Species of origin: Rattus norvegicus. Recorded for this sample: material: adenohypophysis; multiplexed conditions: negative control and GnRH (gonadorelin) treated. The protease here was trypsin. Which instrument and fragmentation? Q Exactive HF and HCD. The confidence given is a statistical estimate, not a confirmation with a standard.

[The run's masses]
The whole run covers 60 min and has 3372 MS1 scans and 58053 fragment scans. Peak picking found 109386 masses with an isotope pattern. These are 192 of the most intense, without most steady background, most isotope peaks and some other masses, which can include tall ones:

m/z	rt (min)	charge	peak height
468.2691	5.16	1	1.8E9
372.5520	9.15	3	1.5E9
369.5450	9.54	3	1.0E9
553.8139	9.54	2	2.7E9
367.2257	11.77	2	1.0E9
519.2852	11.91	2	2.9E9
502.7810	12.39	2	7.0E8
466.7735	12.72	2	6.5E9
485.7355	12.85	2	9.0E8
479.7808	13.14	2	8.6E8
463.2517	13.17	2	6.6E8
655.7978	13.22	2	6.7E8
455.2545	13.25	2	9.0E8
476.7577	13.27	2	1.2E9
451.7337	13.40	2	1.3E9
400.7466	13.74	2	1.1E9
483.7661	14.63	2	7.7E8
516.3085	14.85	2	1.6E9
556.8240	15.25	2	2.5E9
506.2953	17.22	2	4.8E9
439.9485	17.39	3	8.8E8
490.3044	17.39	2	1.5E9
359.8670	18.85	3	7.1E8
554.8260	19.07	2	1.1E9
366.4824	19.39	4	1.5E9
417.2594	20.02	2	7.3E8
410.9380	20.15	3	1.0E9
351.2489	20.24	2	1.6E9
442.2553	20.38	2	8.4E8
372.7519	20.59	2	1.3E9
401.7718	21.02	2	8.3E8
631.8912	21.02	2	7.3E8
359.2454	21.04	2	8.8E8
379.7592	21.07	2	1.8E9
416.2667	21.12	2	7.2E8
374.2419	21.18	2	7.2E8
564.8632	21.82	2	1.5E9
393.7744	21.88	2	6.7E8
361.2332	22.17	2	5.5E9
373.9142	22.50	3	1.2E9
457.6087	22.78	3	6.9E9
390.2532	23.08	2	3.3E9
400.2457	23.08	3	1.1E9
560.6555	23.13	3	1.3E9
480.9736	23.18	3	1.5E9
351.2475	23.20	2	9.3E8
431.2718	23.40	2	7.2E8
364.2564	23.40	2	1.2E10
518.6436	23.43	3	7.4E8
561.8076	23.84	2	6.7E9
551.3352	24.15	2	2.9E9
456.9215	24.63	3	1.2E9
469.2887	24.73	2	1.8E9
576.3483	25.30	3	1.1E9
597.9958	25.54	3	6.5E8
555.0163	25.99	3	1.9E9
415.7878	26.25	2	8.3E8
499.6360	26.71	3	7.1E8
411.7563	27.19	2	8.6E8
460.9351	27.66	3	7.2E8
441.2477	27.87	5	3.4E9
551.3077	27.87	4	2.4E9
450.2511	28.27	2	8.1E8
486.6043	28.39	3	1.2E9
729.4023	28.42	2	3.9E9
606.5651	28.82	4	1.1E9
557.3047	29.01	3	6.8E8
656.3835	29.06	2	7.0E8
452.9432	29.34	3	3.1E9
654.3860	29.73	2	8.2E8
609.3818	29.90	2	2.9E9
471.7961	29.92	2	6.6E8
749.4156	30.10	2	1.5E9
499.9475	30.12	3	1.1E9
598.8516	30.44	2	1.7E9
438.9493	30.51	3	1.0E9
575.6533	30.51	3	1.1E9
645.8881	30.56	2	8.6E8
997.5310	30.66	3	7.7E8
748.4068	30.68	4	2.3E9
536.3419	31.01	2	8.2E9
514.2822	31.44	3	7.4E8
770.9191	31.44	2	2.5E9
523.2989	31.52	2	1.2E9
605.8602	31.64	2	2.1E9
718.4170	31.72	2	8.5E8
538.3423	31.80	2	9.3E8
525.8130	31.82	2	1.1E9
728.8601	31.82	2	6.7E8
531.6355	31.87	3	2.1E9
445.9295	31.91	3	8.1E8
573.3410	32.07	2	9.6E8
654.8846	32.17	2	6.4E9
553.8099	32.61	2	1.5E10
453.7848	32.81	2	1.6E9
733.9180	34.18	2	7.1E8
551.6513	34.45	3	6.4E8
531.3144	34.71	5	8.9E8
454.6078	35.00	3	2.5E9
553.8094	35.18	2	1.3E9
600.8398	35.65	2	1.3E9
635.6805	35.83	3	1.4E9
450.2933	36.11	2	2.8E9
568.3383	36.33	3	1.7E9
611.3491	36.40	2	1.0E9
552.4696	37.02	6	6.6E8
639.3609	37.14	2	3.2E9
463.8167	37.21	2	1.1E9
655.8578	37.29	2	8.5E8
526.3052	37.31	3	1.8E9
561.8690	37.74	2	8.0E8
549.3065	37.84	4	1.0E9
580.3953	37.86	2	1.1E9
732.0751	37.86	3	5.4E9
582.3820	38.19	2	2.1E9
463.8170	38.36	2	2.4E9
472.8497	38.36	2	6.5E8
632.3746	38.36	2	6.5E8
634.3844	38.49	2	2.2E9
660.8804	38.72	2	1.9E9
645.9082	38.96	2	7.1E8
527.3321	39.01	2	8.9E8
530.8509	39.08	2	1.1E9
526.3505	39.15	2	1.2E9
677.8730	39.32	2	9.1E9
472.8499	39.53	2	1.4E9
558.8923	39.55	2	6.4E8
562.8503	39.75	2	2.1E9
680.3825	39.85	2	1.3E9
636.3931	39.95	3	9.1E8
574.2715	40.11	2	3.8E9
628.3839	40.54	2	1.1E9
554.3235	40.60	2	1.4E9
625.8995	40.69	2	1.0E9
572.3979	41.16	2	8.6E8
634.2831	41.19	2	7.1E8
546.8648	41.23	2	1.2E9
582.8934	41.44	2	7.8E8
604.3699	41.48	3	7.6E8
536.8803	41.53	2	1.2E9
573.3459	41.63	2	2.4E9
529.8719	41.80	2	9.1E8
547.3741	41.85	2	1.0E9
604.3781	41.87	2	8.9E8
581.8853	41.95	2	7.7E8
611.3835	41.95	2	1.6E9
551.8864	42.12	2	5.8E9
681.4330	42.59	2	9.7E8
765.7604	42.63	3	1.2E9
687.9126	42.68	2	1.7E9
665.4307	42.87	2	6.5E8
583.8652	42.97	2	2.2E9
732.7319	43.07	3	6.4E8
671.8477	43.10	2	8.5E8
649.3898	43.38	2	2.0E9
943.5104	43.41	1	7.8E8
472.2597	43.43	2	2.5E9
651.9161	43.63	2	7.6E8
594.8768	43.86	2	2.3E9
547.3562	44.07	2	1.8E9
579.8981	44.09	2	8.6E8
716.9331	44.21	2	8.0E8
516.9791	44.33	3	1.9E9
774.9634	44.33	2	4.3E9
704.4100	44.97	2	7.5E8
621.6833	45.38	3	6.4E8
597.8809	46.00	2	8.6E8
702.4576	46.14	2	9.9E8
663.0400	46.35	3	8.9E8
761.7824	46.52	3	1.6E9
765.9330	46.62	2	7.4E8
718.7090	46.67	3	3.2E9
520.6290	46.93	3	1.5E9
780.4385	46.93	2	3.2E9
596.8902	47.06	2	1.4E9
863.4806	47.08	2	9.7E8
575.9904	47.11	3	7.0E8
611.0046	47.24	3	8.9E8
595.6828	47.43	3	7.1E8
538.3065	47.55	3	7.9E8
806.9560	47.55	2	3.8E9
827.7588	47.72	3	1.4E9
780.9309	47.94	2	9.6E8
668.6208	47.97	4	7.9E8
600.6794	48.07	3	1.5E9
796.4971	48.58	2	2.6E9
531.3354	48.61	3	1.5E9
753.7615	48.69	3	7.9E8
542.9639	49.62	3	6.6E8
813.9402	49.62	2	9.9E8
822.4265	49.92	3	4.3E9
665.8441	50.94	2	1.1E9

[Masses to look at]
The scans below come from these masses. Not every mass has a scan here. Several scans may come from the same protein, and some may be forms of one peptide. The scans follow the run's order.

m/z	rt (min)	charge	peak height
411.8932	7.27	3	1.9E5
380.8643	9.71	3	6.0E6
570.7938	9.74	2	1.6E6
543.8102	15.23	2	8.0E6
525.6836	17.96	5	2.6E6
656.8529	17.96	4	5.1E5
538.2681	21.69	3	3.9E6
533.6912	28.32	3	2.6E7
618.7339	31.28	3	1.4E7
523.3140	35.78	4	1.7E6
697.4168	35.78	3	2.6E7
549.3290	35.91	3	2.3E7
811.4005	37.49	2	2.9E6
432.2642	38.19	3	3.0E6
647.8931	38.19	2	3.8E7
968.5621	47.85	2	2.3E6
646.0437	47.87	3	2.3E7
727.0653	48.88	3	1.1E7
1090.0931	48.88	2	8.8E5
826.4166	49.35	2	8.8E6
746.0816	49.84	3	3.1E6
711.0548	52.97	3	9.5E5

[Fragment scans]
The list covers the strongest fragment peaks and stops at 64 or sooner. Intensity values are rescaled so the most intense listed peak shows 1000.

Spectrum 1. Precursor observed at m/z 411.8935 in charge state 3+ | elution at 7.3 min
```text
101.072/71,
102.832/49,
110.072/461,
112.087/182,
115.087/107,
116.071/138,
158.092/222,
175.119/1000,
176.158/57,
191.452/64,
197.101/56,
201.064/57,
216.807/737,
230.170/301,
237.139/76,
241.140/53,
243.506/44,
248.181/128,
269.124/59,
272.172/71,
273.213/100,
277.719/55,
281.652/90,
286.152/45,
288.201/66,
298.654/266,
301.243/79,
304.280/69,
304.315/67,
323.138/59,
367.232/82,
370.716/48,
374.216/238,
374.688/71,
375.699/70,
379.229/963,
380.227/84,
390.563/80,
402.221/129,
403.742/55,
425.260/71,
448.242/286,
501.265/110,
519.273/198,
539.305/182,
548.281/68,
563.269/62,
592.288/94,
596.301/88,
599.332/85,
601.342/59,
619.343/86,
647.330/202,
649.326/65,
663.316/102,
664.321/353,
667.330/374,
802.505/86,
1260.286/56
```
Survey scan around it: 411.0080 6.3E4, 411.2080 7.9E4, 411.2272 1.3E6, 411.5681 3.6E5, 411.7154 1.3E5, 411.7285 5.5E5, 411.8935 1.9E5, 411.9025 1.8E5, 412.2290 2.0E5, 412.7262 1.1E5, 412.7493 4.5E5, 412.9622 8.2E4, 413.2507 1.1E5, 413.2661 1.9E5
Best candidate: [+229.1629]-HNDVNHLR
Match probability: 99%
Peak annotations:
175.119	y1
288.201	y2
425.260	y3
539.305	y4
367.232	b1
241.140	b2++
596.301	b3
298.654	b3++
158.092	y1-NH3
110.072	H immonium
112.087	R-NH3 immonium
230.170	cleaved tag

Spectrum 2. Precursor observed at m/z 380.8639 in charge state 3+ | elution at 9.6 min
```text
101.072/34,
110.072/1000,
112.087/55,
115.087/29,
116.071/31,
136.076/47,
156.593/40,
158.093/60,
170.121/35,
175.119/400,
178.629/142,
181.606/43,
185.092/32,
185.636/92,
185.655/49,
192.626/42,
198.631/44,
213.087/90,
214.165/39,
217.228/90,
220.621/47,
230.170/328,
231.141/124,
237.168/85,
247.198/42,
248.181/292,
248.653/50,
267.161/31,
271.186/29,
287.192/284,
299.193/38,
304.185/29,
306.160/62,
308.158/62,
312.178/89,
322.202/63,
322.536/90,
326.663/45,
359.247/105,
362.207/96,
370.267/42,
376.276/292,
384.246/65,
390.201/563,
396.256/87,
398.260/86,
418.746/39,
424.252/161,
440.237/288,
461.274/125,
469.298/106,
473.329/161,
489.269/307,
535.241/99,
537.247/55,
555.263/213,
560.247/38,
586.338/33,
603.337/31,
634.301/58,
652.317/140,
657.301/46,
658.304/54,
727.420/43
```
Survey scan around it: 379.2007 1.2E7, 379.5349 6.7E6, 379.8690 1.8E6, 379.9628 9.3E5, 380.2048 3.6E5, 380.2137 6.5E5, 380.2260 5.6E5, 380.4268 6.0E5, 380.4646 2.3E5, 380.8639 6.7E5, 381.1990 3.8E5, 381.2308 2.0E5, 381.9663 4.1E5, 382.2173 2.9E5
Best candidate: [+229.1629]-C[+57.0215]VPDGAHR
Match probability: 99%
Peak annotations:
175.119	y1
312.178	y2
156.593	y2++
440.237	y4
220.621	y4++
555.263	y5
652.317	y6
326.663	y6++
390.201	b1
489.269	b2
158.093	y1-NH3
634.301	y6-H2O
362.207	a1
461.274	a2
185.092	PD-CO internal
213.087	PD internal
110.072	H immonium
112.087	R-NH3 immonium
230.170	cleaved tag

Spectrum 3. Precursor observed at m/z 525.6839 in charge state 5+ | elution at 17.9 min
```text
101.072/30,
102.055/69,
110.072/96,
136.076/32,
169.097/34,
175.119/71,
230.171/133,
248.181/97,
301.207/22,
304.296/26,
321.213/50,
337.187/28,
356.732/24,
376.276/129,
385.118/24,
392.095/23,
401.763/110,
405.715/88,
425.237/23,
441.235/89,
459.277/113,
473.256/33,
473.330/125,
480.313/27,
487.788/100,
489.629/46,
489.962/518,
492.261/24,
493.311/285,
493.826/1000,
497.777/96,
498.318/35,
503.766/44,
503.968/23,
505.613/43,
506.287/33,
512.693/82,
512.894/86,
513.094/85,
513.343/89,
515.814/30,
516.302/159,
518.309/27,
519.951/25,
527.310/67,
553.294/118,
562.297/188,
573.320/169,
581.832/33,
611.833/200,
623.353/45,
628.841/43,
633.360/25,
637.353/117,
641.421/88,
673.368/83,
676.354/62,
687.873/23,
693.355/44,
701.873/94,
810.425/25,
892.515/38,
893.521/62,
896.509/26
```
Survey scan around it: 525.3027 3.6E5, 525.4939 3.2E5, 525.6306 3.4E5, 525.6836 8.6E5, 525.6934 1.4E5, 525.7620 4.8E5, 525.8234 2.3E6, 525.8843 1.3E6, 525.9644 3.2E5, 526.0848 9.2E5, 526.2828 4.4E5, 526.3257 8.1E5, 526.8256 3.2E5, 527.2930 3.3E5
Best candidate: [+229.1629]-TNK[+229.1629]N[+0.9840]GGNQEVEIAHC[+57.0215]HK[+229.1629]
Match probability: 95%
Peak annotations:
376.276	y1
673.368	y3
337.187	y3++
810.425	y4
405.715	y4++
441.235	y5++
497.777	y6++
562.297	y7++
611.833	y8++
676.354	y9++
401.763	b3++
459.277	b4++
487.788	b5++
516.302	b6++
573.320	b7++
637.353	b8++
701.873	b9++
553.294	y7-H2O++
628.841	b8-NH3++
693.355	b9-NH3++
101.072	Q immonium
102.055	E immonium
110.072	H immonium
230.171	cleaved tag

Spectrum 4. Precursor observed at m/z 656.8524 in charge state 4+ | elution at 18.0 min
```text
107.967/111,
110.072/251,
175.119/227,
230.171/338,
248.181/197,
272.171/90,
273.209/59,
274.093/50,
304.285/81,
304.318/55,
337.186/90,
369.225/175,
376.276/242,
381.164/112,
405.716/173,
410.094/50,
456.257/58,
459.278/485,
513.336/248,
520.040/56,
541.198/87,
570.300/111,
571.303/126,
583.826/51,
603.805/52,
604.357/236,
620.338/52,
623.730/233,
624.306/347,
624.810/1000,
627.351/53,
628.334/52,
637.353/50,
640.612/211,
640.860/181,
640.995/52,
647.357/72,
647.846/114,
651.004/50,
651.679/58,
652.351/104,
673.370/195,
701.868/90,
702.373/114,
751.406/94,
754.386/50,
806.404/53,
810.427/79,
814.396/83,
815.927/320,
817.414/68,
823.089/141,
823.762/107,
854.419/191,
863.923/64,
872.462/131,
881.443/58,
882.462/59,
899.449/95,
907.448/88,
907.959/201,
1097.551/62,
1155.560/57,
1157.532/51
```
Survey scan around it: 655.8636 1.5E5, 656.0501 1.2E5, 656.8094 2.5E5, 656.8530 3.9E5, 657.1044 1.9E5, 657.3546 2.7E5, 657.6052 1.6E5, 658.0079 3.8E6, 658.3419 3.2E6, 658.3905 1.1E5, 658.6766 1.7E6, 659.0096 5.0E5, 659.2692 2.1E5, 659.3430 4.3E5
The same neutral mass as scan 3, in a different charge state and at about the same time. Shared peaks include scan 3's b4++, b8++, b9++, y1, y3, y3++, y4 and y4++.
Best candidate: [+229.1629]-TNK[+229.1629]N[+0.9840]GGNQEVEIAHC[+57.0215]HK[+229.1629]
Match probability: 95%
Peak annotations:
376.276	y1
513.336	y2
673.370	y3
337.186	y3++
810.427	y4
405.716	y4++
854.419	y13++
459.278	b4++
637.353	b8++
701.868	b9++
751.406	b10++
815.927	b11++
872.462	b12++
652.351	parent-H2O++++
110.072	H immonium
230.171	cleaved tag
702.373	b9++ isotope

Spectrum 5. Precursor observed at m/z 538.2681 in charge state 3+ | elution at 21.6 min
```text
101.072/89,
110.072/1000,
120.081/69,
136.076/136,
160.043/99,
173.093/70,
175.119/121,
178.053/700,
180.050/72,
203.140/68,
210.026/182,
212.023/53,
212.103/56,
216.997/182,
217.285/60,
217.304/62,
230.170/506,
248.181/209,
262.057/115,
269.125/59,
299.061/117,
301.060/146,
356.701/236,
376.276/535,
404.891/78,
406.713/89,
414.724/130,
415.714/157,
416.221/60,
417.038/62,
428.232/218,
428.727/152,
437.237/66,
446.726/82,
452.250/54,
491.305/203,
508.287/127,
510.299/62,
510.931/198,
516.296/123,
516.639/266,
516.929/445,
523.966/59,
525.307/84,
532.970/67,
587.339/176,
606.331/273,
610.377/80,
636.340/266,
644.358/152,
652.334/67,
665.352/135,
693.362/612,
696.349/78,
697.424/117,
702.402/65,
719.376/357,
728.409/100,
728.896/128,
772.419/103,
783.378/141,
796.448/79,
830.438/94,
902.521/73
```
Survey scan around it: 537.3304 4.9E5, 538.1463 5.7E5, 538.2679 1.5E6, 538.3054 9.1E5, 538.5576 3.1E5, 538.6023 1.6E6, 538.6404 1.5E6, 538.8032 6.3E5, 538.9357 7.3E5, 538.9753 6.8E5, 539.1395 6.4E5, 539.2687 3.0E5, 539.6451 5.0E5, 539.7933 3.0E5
Best candidate: [+229.1629]-MFQM[+15.9949]HSDDK[+229.1629]
Match probability: 95%
Peak annotations:
376.276	y1
491.305	y2
606.331	y3
693.362	y4
415.714	y5++
508.287	b2
636.340	b3
783.378	b4
406.713	y5-H2O++
719.376	b4-CH4SO
101.072	Q immonium
110.072	H immonium
120.081	F immonium
230.170	cleaved tag

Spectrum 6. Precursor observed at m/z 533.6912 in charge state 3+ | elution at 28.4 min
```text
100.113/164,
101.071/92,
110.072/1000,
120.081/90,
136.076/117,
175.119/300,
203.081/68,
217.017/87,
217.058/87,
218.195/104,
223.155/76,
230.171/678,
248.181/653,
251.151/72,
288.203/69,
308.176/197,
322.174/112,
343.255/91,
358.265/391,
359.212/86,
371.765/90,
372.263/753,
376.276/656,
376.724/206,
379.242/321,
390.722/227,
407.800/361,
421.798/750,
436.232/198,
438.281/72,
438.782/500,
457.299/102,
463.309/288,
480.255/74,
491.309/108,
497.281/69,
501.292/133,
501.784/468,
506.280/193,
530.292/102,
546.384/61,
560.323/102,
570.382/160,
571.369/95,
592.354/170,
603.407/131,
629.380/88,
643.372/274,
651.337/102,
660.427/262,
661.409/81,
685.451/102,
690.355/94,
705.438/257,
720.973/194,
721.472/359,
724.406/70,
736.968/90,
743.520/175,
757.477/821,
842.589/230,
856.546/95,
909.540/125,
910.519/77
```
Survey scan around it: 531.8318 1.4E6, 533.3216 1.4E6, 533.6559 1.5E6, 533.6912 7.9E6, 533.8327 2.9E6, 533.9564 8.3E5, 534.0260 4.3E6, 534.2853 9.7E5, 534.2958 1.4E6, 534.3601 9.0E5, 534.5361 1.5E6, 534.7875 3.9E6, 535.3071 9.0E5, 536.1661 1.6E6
Best candidate: [+229.1629]-K[+229.1629]GVVPGGGLK[+229.1629]
Match probability: 99%
Peak annotations:
376.276	y1
546.384	y3
603.407	y4
660.427	y5
757.477	y6
379.242	y6++
856.546	y7
743.520	b3
372.263	b3++
842.589	b4
421.798	b4++
358.265	y1-H2O
230.171	cleaved tag

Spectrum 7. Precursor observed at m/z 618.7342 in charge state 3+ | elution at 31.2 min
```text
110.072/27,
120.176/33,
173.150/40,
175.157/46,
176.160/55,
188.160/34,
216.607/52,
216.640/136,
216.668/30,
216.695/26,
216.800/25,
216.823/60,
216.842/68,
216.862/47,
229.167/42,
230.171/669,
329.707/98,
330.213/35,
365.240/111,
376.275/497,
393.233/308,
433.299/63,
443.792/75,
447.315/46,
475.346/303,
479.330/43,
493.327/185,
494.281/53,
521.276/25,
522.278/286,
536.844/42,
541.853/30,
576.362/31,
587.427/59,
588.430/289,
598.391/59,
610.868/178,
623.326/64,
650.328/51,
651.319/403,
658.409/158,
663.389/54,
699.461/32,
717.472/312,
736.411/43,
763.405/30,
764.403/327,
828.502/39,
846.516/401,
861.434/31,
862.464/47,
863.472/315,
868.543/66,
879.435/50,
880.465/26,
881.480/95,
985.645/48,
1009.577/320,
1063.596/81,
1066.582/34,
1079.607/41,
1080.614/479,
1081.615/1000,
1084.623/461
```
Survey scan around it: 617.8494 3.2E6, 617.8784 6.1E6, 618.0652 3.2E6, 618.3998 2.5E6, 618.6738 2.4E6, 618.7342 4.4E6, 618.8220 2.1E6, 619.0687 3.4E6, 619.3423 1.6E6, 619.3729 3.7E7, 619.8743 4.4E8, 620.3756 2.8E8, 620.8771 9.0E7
Best candidate: [+229.1629]-K[+229.1629]PTTVPLPQGK[+229.1629] with an M+1 precursor
Match probability: 80%
Not ruled out: anything else, 20%
Peak annotations:
376.275	y1
433.299	y2
658.409	y4
329.707	y4++
868.543	y6
587.427	b1
443.792	b4++
985.645	b5
493.327	b5++
541.853	b6++
598.391	b7++
230.171	cleaved tag
588.430	b1 isotope

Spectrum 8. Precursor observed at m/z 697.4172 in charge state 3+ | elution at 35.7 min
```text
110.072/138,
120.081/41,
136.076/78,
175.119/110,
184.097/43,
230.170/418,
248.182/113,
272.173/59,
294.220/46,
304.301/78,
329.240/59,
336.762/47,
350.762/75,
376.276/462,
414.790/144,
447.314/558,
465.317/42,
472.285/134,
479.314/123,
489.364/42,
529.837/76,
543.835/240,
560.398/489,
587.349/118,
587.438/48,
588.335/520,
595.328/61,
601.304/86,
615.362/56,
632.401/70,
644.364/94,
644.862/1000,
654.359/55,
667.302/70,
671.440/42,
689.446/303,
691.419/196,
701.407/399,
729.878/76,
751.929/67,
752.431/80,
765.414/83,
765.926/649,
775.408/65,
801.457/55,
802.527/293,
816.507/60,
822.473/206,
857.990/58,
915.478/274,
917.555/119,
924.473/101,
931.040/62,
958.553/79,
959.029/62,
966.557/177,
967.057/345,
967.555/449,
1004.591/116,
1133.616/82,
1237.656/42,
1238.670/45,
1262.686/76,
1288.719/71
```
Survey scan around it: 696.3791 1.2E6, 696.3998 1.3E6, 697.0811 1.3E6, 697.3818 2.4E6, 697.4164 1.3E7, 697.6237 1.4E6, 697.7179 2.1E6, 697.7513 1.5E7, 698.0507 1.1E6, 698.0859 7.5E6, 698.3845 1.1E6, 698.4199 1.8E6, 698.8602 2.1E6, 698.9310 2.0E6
Best candidate: [+229.1629]-K[+229.1629]LQEESDLELAK[+229.1629]
Match probability: 99%
Peak annotations:
376.276	y1
447.314	y2
560.398	y3
689.446	y4
802.527	y5
917.555	y6
1004.591	y7
1133.616	y8
1262.686	y9
587.438	b1
294.220	b1++
350.762	b2++
414.790	b3++
479.314	b4++
543.835	b5++
587.349	b6++
1288.719	b7
644.862	b7++
701.407	b8++
765.926	b9++
822.473	b10++
857.990	b11++
671.440	y4-H2O
691.419	parent-H2O+++
230.170	cleaved tag

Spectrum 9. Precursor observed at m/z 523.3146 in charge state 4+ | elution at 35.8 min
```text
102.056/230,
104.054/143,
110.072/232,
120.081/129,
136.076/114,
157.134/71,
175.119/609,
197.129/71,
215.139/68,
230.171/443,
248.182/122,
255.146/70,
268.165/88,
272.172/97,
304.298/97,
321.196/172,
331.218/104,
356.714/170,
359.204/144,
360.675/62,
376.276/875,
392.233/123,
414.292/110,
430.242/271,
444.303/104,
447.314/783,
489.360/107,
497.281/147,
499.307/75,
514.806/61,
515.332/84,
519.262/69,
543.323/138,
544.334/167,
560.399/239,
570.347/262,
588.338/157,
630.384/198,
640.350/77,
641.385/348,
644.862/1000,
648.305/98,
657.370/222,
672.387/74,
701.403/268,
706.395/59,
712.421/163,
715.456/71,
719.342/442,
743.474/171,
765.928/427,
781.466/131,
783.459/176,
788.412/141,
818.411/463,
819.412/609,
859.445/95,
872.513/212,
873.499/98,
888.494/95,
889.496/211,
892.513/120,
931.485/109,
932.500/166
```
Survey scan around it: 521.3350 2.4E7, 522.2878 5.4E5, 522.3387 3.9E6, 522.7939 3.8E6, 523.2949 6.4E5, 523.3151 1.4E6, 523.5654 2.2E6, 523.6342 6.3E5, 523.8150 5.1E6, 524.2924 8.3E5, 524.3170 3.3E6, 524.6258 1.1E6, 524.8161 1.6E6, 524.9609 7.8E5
Same neutral mass as scan 8, at another charge and at about the same time. The peaks in common include that scan's b7++, b8++, b9++, y1, y2 and y3.
Best candidate: [+229.1629]-K[+229.1629]LQEESDLELAK[+229.1629]
Match probability: 90%
Peak annotations:
376.276	y1
447.314	y2
560.399	y3
644.862	b7++
701.403	b8++
765.928	b9++
102.056	E immonium
230.171	cleaved tag
Likely co-fragmented peptide: [+229.1629]-TPAAAAAMNLASPR, charge 3, m/z 524.29; its peaks: y1 175.119, y2 272.172, y3 359.204, y4 430.242, b3 499.307, y5 543.323, b4 570.347, b5 641.385, y6 657.370, b6 712.421, b7 783.459, y7 788.412, y8 859.445

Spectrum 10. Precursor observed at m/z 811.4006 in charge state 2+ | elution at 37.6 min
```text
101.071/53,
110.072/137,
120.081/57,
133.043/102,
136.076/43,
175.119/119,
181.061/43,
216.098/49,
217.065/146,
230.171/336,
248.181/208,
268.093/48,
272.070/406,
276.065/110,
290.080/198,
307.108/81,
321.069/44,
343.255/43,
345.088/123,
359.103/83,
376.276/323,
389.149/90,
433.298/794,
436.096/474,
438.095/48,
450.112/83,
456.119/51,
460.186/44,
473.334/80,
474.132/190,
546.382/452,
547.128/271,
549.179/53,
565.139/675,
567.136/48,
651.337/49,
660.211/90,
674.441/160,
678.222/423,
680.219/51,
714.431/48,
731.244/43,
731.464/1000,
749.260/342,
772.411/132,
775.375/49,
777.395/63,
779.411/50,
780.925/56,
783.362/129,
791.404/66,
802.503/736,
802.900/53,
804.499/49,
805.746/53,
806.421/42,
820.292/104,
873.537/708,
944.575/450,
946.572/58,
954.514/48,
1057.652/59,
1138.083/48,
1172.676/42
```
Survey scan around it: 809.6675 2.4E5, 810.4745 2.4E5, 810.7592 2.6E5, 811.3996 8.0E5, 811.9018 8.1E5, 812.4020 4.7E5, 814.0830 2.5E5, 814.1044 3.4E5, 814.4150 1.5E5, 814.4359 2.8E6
Best candidate: [+42.0106]-SC[+57.0215]C[+57.0215]DLAAAGQLGK[+229.1629]
Match probability: 99%
Peak annotations:
376.276	y1
433.298	y2
546.382	y3
674.441	y4
731.464	y5
802.503	y6
873.537	y7
944.575	y8
1057.652	y9
1172.676	y10
290.080	b2
450.112	b3
565.139	b4
678.222	b5
749.260	b6
820.292	b7
714.431	y5-NH3
272.070	b2-H2O
547.128	b4-H2O
660.211	b5-H2O
731.244	b6-H2O
276.065	C[+57.0215]D internal
321.069	C[+57.0215]C[+57.0215] internal
389.149	C[+57.0215]DL internal
436.096	C[+57.0215]C[+57.0215]D internal
460.186	C[+57.0215]DLA internal
549.179	C[+57.0215]C[+57.0215]DL internal
101.071	Q immonium
133.043	C(cam) immonium
230.171	cleaved tag

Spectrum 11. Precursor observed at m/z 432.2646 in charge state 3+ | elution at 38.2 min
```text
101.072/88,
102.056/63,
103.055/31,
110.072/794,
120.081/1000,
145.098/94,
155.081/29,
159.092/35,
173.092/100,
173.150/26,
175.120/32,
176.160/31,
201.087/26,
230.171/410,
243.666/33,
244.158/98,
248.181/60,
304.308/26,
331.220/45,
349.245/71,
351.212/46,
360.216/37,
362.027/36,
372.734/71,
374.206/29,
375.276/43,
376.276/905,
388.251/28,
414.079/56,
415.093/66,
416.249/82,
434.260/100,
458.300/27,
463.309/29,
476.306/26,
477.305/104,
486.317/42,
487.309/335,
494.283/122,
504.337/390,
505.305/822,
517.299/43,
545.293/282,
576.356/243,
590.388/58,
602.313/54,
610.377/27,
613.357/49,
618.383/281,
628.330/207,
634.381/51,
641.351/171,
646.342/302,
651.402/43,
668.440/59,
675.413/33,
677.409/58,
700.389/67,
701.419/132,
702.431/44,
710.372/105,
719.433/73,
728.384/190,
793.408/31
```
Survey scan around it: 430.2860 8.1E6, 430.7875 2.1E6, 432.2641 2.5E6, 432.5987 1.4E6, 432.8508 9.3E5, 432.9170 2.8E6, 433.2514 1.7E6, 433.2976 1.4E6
Best candidate: [+229.1629]-FGALTAEK[+229.1629]
Match probability: 99%
Peak annotations:
376.276	y1
576.356	y3
677.409	y4
434.260	b2
505.305	b3
618.383	b4
719.433	b5
487.309	y2-H2O
244.158	y2-H2O++
416.249	b2-H2O
701.419	b5-H2O
349.245	a1
477.305	a3
590.388	a4
145.098	TA-CO internal
155.081	TA-H2O internal
173.092	TA internal
201.087	AE internal
102.056	E immonium
120.081	F immonium
230.171	cleaved tag

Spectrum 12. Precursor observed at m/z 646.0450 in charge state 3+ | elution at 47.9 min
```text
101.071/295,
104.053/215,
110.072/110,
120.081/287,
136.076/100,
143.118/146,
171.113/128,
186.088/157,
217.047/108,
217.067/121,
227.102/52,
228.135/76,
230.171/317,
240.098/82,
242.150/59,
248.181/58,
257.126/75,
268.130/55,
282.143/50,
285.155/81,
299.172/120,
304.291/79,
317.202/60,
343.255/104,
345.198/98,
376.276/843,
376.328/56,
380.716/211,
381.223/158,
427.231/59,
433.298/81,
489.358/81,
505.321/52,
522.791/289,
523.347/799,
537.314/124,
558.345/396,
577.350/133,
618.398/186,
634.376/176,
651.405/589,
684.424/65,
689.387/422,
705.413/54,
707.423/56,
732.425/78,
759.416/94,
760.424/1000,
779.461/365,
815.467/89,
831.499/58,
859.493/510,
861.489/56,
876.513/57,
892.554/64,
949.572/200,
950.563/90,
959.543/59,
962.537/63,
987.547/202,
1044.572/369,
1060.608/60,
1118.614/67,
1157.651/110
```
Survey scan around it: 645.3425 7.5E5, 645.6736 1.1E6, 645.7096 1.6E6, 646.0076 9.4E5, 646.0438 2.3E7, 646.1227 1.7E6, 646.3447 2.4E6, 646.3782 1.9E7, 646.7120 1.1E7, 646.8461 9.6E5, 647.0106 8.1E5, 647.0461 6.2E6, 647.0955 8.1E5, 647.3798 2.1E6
Best candidate: [+229.1629]-LSQMAVQGLQQFK[+229.1629]
Match probability: 99%
Peak annotations:
376.276	y1
523.347	y2
651.405	y3
779.461	y4
892.554	y5
949.572	y6
343.255	b1
558.345	b3
689.387	b4
760.424	b5
859.493	b6
987.547	b7
1044.572	b8
1157.651	b9
634.376	y3-NH3
1060.608	y7-NH3
732.425	a5
831.499	a6
143.118	AV-CO internal
171.113	AV internal
186.088	QG internal
228.135	VQ internal
242.150	LQ internal
257.126	QQ internal
285.155	VQG internal
299.172	AVQ internal
427.231	QGLQ internal
101.071	Q immonium
104.053	M immonium
120.081	F immonium
230.171	cleaved tag

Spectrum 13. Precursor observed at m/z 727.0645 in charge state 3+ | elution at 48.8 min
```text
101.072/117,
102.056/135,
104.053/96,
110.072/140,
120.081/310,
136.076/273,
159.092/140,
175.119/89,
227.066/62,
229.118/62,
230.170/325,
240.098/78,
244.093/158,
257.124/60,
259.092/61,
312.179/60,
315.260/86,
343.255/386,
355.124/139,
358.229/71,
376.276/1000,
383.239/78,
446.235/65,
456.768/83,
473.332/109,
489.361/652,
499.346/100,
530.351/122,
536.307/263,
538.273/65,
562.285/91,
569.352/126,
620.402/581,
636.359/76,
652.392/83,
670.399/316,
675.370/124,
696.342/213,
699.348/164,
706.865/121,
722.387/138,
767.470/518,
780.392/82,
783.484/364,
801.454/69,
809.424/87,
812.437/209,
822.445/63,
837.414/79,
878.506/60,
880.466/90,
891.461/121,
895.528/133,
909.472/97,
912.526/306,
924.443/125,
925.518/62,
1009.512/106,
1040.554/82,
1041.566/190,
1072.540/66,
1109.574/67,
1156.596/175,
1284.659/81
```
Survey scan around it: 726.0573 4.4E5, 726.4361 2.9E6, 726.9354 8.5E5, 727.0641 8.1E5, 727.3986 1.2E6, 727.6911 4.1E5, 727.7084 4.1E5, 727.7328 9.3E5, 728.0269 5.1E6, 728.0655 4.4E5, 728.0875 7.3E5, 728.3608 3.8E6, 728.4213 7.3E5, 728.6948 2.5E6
Best candidate: [+229.1629]-IPETLEEDQQFMLK[+229.1629]
Match probability: 99%
Peak annotations:
376.276	y1
489.361	y2
620.402	y3
767.470	y4
895.528	y5
343.255	b1
569.352	b3
670.399	b4
783.484	b5
912.526	b6
1041.566	b7
1156.596	b8
1284.659	b9
878.506	y5-NH3
652.392	b4-H2O
315.260	a1
244.093	DQ internal
257.124	QQ internal
259.092	EE internal
101.072	Q immonium
102.056	E immonium
104.053	M immonium
120.081	F immonium
230.170	cleaved tag
Likely co-fragmented peptide: [+229.1629]-QPDELLDSMSDWC[+57.0215]K[+229.1629], charge 3, m/z 728.03; its peaks: y2 536.307, b4 699.348, y3 722.387, b5 812.437, y4 837.414, y5 924.443, b6 925.518, b7 1040.554

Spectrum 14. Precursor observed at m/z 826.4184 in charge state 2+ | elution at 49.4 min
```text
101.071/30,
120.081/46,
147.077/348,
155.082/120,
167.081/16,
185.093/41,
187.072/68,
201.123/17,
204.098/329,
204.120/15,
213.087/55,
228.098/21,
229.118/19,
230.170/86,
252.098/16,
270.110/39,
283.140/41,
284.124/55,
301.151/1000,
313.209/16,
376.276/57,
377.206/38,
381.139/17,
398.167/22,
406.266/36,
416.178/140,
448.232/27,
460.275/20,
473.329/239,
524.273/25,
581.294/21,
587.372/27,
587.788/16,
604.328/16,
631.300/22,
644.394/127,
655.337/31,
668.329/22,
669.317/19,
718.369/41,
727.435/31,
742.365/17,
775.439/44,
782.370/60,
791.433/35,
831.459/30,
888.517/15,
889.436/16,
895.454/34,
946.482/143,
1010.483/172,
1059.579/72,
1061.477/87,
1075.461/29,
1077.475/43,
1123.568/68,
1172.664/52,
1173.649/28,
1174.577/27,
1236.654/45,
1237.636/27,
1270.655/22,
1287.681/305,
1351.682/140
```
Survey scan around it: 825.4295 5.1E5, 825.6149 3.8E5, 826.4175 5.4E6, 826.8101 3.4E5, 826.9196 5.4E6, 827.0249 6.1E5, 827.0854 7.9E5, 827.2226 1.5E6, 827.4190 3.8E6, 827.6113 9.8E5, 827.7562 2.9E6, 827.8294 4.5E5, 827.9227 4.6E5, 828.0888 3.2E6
Best candidate: [+229.1629]-M[+15.9949]FGSNLDLLDPGQ
Match probability: 99%
Peak annotations:
147.077	y1
204.098	y2
301.151	y3
416.178	y4
377.206	b1
524.273	b2
581.294	b3
668.329	b4
782.370	b5
895.454	b6
1010.483	b7
1123.568	b8
1236.654	b9
1351.682	b10
187.072	y2-NH3
283.140	y3-H2O
284.124	y3-NH3
398.167	y4-H2O
460.275	b2-CH4SO
604.328	b4-CH4SO
718.369	b5-CH4SO
831.459	b6-CH4SO
946.482	b7-CH4SO
1287.681	b10-CH4SO
155.082	PG internal
185.093	DP-CO internal
201.123	LD-CO internal
213.087	DP internal
229.118	LD internal
270.110	DPG internal
101.071	Q immonium
120.081	F immonium
230.170	cleaved tag

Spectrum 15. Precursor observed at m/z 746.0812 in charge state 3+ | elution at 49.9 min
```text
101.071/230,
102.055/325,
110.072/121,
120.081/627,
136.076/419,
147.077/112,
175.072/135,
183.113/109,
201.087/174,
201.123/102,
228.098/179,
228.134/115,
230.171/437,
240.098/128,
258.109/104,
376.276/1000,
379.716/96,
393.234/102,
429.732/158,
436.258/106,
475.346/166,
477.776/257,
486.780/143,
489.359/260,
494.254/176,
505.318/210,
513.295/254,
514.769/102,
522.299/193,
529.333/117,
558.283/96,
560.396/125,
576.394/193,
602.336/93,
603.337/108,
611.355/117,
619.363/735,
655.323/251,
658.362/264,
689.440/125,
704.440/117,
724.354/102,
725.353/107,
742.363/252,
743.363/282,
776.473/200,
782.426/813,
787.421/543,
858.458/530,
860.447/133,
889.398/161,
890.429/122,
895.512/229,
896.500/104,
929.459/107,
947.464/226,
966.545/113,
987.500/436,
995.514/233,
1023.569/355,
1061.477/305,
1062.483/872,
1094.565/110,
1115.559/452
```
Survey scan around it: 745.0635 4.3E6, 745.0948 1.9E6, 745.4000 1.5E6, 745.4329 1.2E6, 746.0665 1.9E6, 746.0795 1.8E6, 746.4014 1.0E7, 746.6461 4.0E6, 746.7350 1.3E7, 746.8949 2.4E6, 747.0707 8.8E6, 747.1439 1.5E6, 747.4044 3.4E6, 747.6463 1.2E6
Best candidate: [+229.1629]-MLHFLTAVVGSTC[+57.0215]DVK[+229.1629]
Match probability: 99%
Peak annotations:
376.276	y1
475.346	y2
995.514	y7
1094.565	y8
611.355	b3
379.716	b4++
436.258	b5++
486.780	b6++
522.299	b7++
477.776	b6-H2O++
513.295	b7-H2O++
110.072	H immonium
120.081	F immonium
230.171	cleaved tag
Likely co-fragmented peptide: [+229.1629]-WLEEAEQVGALYNEK[+229.1629], charge 3, m/z 746.40; its peaks: y2 505.318, b2 529.333, y3 619.363, y4 782.426, b4 787.421, b5 858.458, y5 895.512, y6 966.545, b6 987.500, y7 1023.569, b7 1115.559

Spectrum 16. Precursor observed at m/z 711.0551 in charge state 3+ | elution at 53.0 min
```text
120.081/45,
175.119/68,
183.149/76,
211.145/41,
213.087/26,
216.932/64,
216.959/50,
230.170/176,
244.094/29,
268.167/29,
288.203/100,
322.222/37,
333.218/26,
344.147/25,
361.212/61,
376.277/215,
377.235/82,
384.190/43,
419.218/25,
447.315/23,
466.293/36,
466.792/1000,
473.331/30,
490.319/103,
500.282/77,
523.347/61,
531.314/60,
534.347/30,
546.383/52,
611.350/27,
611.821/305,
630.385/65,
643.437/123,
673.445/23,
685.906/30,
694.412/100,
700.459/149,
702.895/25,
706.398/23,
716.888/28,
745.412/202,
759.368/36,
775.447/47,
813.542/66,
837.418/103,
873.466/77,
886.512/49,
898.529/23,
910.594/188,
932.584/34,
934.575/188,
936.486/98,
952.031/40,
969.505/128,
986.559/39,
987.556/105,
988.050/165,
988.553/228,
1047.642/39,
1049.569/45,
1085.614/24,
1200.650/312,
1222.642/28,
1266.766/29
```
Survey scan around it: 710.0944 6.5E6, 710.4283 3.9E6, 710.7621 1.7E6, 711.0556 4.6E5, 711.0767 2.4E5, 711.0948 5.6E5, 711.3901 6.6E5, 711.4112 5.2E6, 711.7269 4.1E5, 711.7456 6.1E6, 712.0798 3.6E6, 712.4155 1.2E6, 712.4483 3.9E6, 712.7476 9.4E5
Best candidate: [+229.1629]-DSYIEVLLPLGSDPDLR
Match probability: 90%
Peak annotations:
175.119	y1
288.203	y2
500.282	y4
759.368	y7
969.505	y9
837.418	b5
936.486	b6
1049.569	b7
230.170	cleaved tag

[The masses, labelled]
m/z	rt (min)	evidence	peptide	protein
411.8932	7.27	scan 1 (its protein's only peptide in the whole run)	[+229.1629]-HNDVNHLR	Alas1 (rests on one peptide)
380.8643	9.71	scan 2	[+229.1629]-C[+57.0215]VPDGAHR	Usp35
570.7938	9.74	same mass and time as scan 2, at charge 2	[+229.1629]-C[+57.0215]VPDGAHR	Usp35
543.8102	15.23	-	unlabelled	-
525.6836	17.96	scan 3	[+229.1629]-TNK[+229.1629]N[+0.9840]GGNQEVEIAHC[+57.0215]HK[+229.1629]	Prkar2a
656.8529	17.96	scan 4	[+229.1629]-TNK[+229.1629]N[+0.9840]GGNQEVEIAHC[+57.0215]HK[+229.1629]	Prkar2a
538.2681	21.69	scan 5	[+229.1629]-MFQM[+15.9949]HSDDK[+229.1629]	Acot9
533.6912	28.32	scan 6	[+229.1629]-K[+229.1629]GVVPGGGLK[+229.1629]	Eif3j
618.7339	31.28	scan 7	[+229.1629]-K[+229.1629]PTTVPLPQGK[+229.1629] with an M+1 precursor (uncertain)	Sec63, if the peptide is right
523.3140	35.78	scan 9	[+229.1629]-K[+229.1629]LQEESDLELAK[+229.1629]	Eif3j
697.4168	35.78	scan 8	[+229.1629]-K[+229.1629]LQEESDLELAK[+229.1629]	Eif3j
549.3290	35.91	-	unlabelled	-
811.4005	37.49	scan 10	[+42.0106]-SC[+57.0215]C[+57.0215]DLAAAGQLGK[+229.1629]	Ncdn
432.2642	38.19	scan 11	[+229.1629]-FGALTAEK[+229.1629]	Lypla2
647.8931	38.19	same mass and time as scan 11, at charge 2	[+229.1629]-FGALTAEK[+229.1629]	Lypla2
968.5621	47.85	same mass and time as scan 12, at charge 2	[+229.1629]-LSQMAVQGLQQFK[+229.1629]	Sec63
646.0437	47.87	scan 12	[+229.1629]-LSQMAVQGLQQFK[+229.1629]	Sec63
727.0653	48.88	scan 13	[+229.1629]-IPETLEEDQQFMLK[+229.1629]	Sec63
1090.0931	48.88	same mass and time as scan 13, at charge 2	[+229.1629]-IPETLEEDQQFMLK[+229.1629]	Sec63
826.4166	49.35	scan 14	[+229.1629]-M[+15.9949]FGSNLDLLDPGQ	Prkar2a
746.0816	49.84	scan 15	[+229.1629]-MLHFLTAVVGSTC[+57.0215]DVK[+229.1629]	Atxn2l
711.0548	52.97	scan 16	[+229.1629]-DSYIEVLLPLGSDPDLR	Acot9

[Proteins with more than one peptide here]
- Scans 3, 4 and 14: 2 peptides of cAMP-dependent protein kinase type II-alpha regulatory subunit (Prkar2a, P12368). These scans cover residues 313-329 and 389-401 of its 401 residues.
- Scans 5 and 16: 2 peptides of Acyl-CoA thioesterase 9 (Acot9, Q5U2X8). These scans cover residues 84-100 and 184-192 of its 439 residues.
- Scans 6, 8 and 9: 2 peptides of Eukaryotic translation initiation factor 3 subunit J (Eif3j, A0JPM9). These scans cover residues 123-134 and 225-234 of its 259 residues.
- Scans 12 and 13: 2 peptides of SEC63 homolog, protein translocation regulator (Sec63, A0A8I5ZYJ9). These scans cover residues 314-327 and 369-381 of its 760 residues. Scan 7 may belong here too.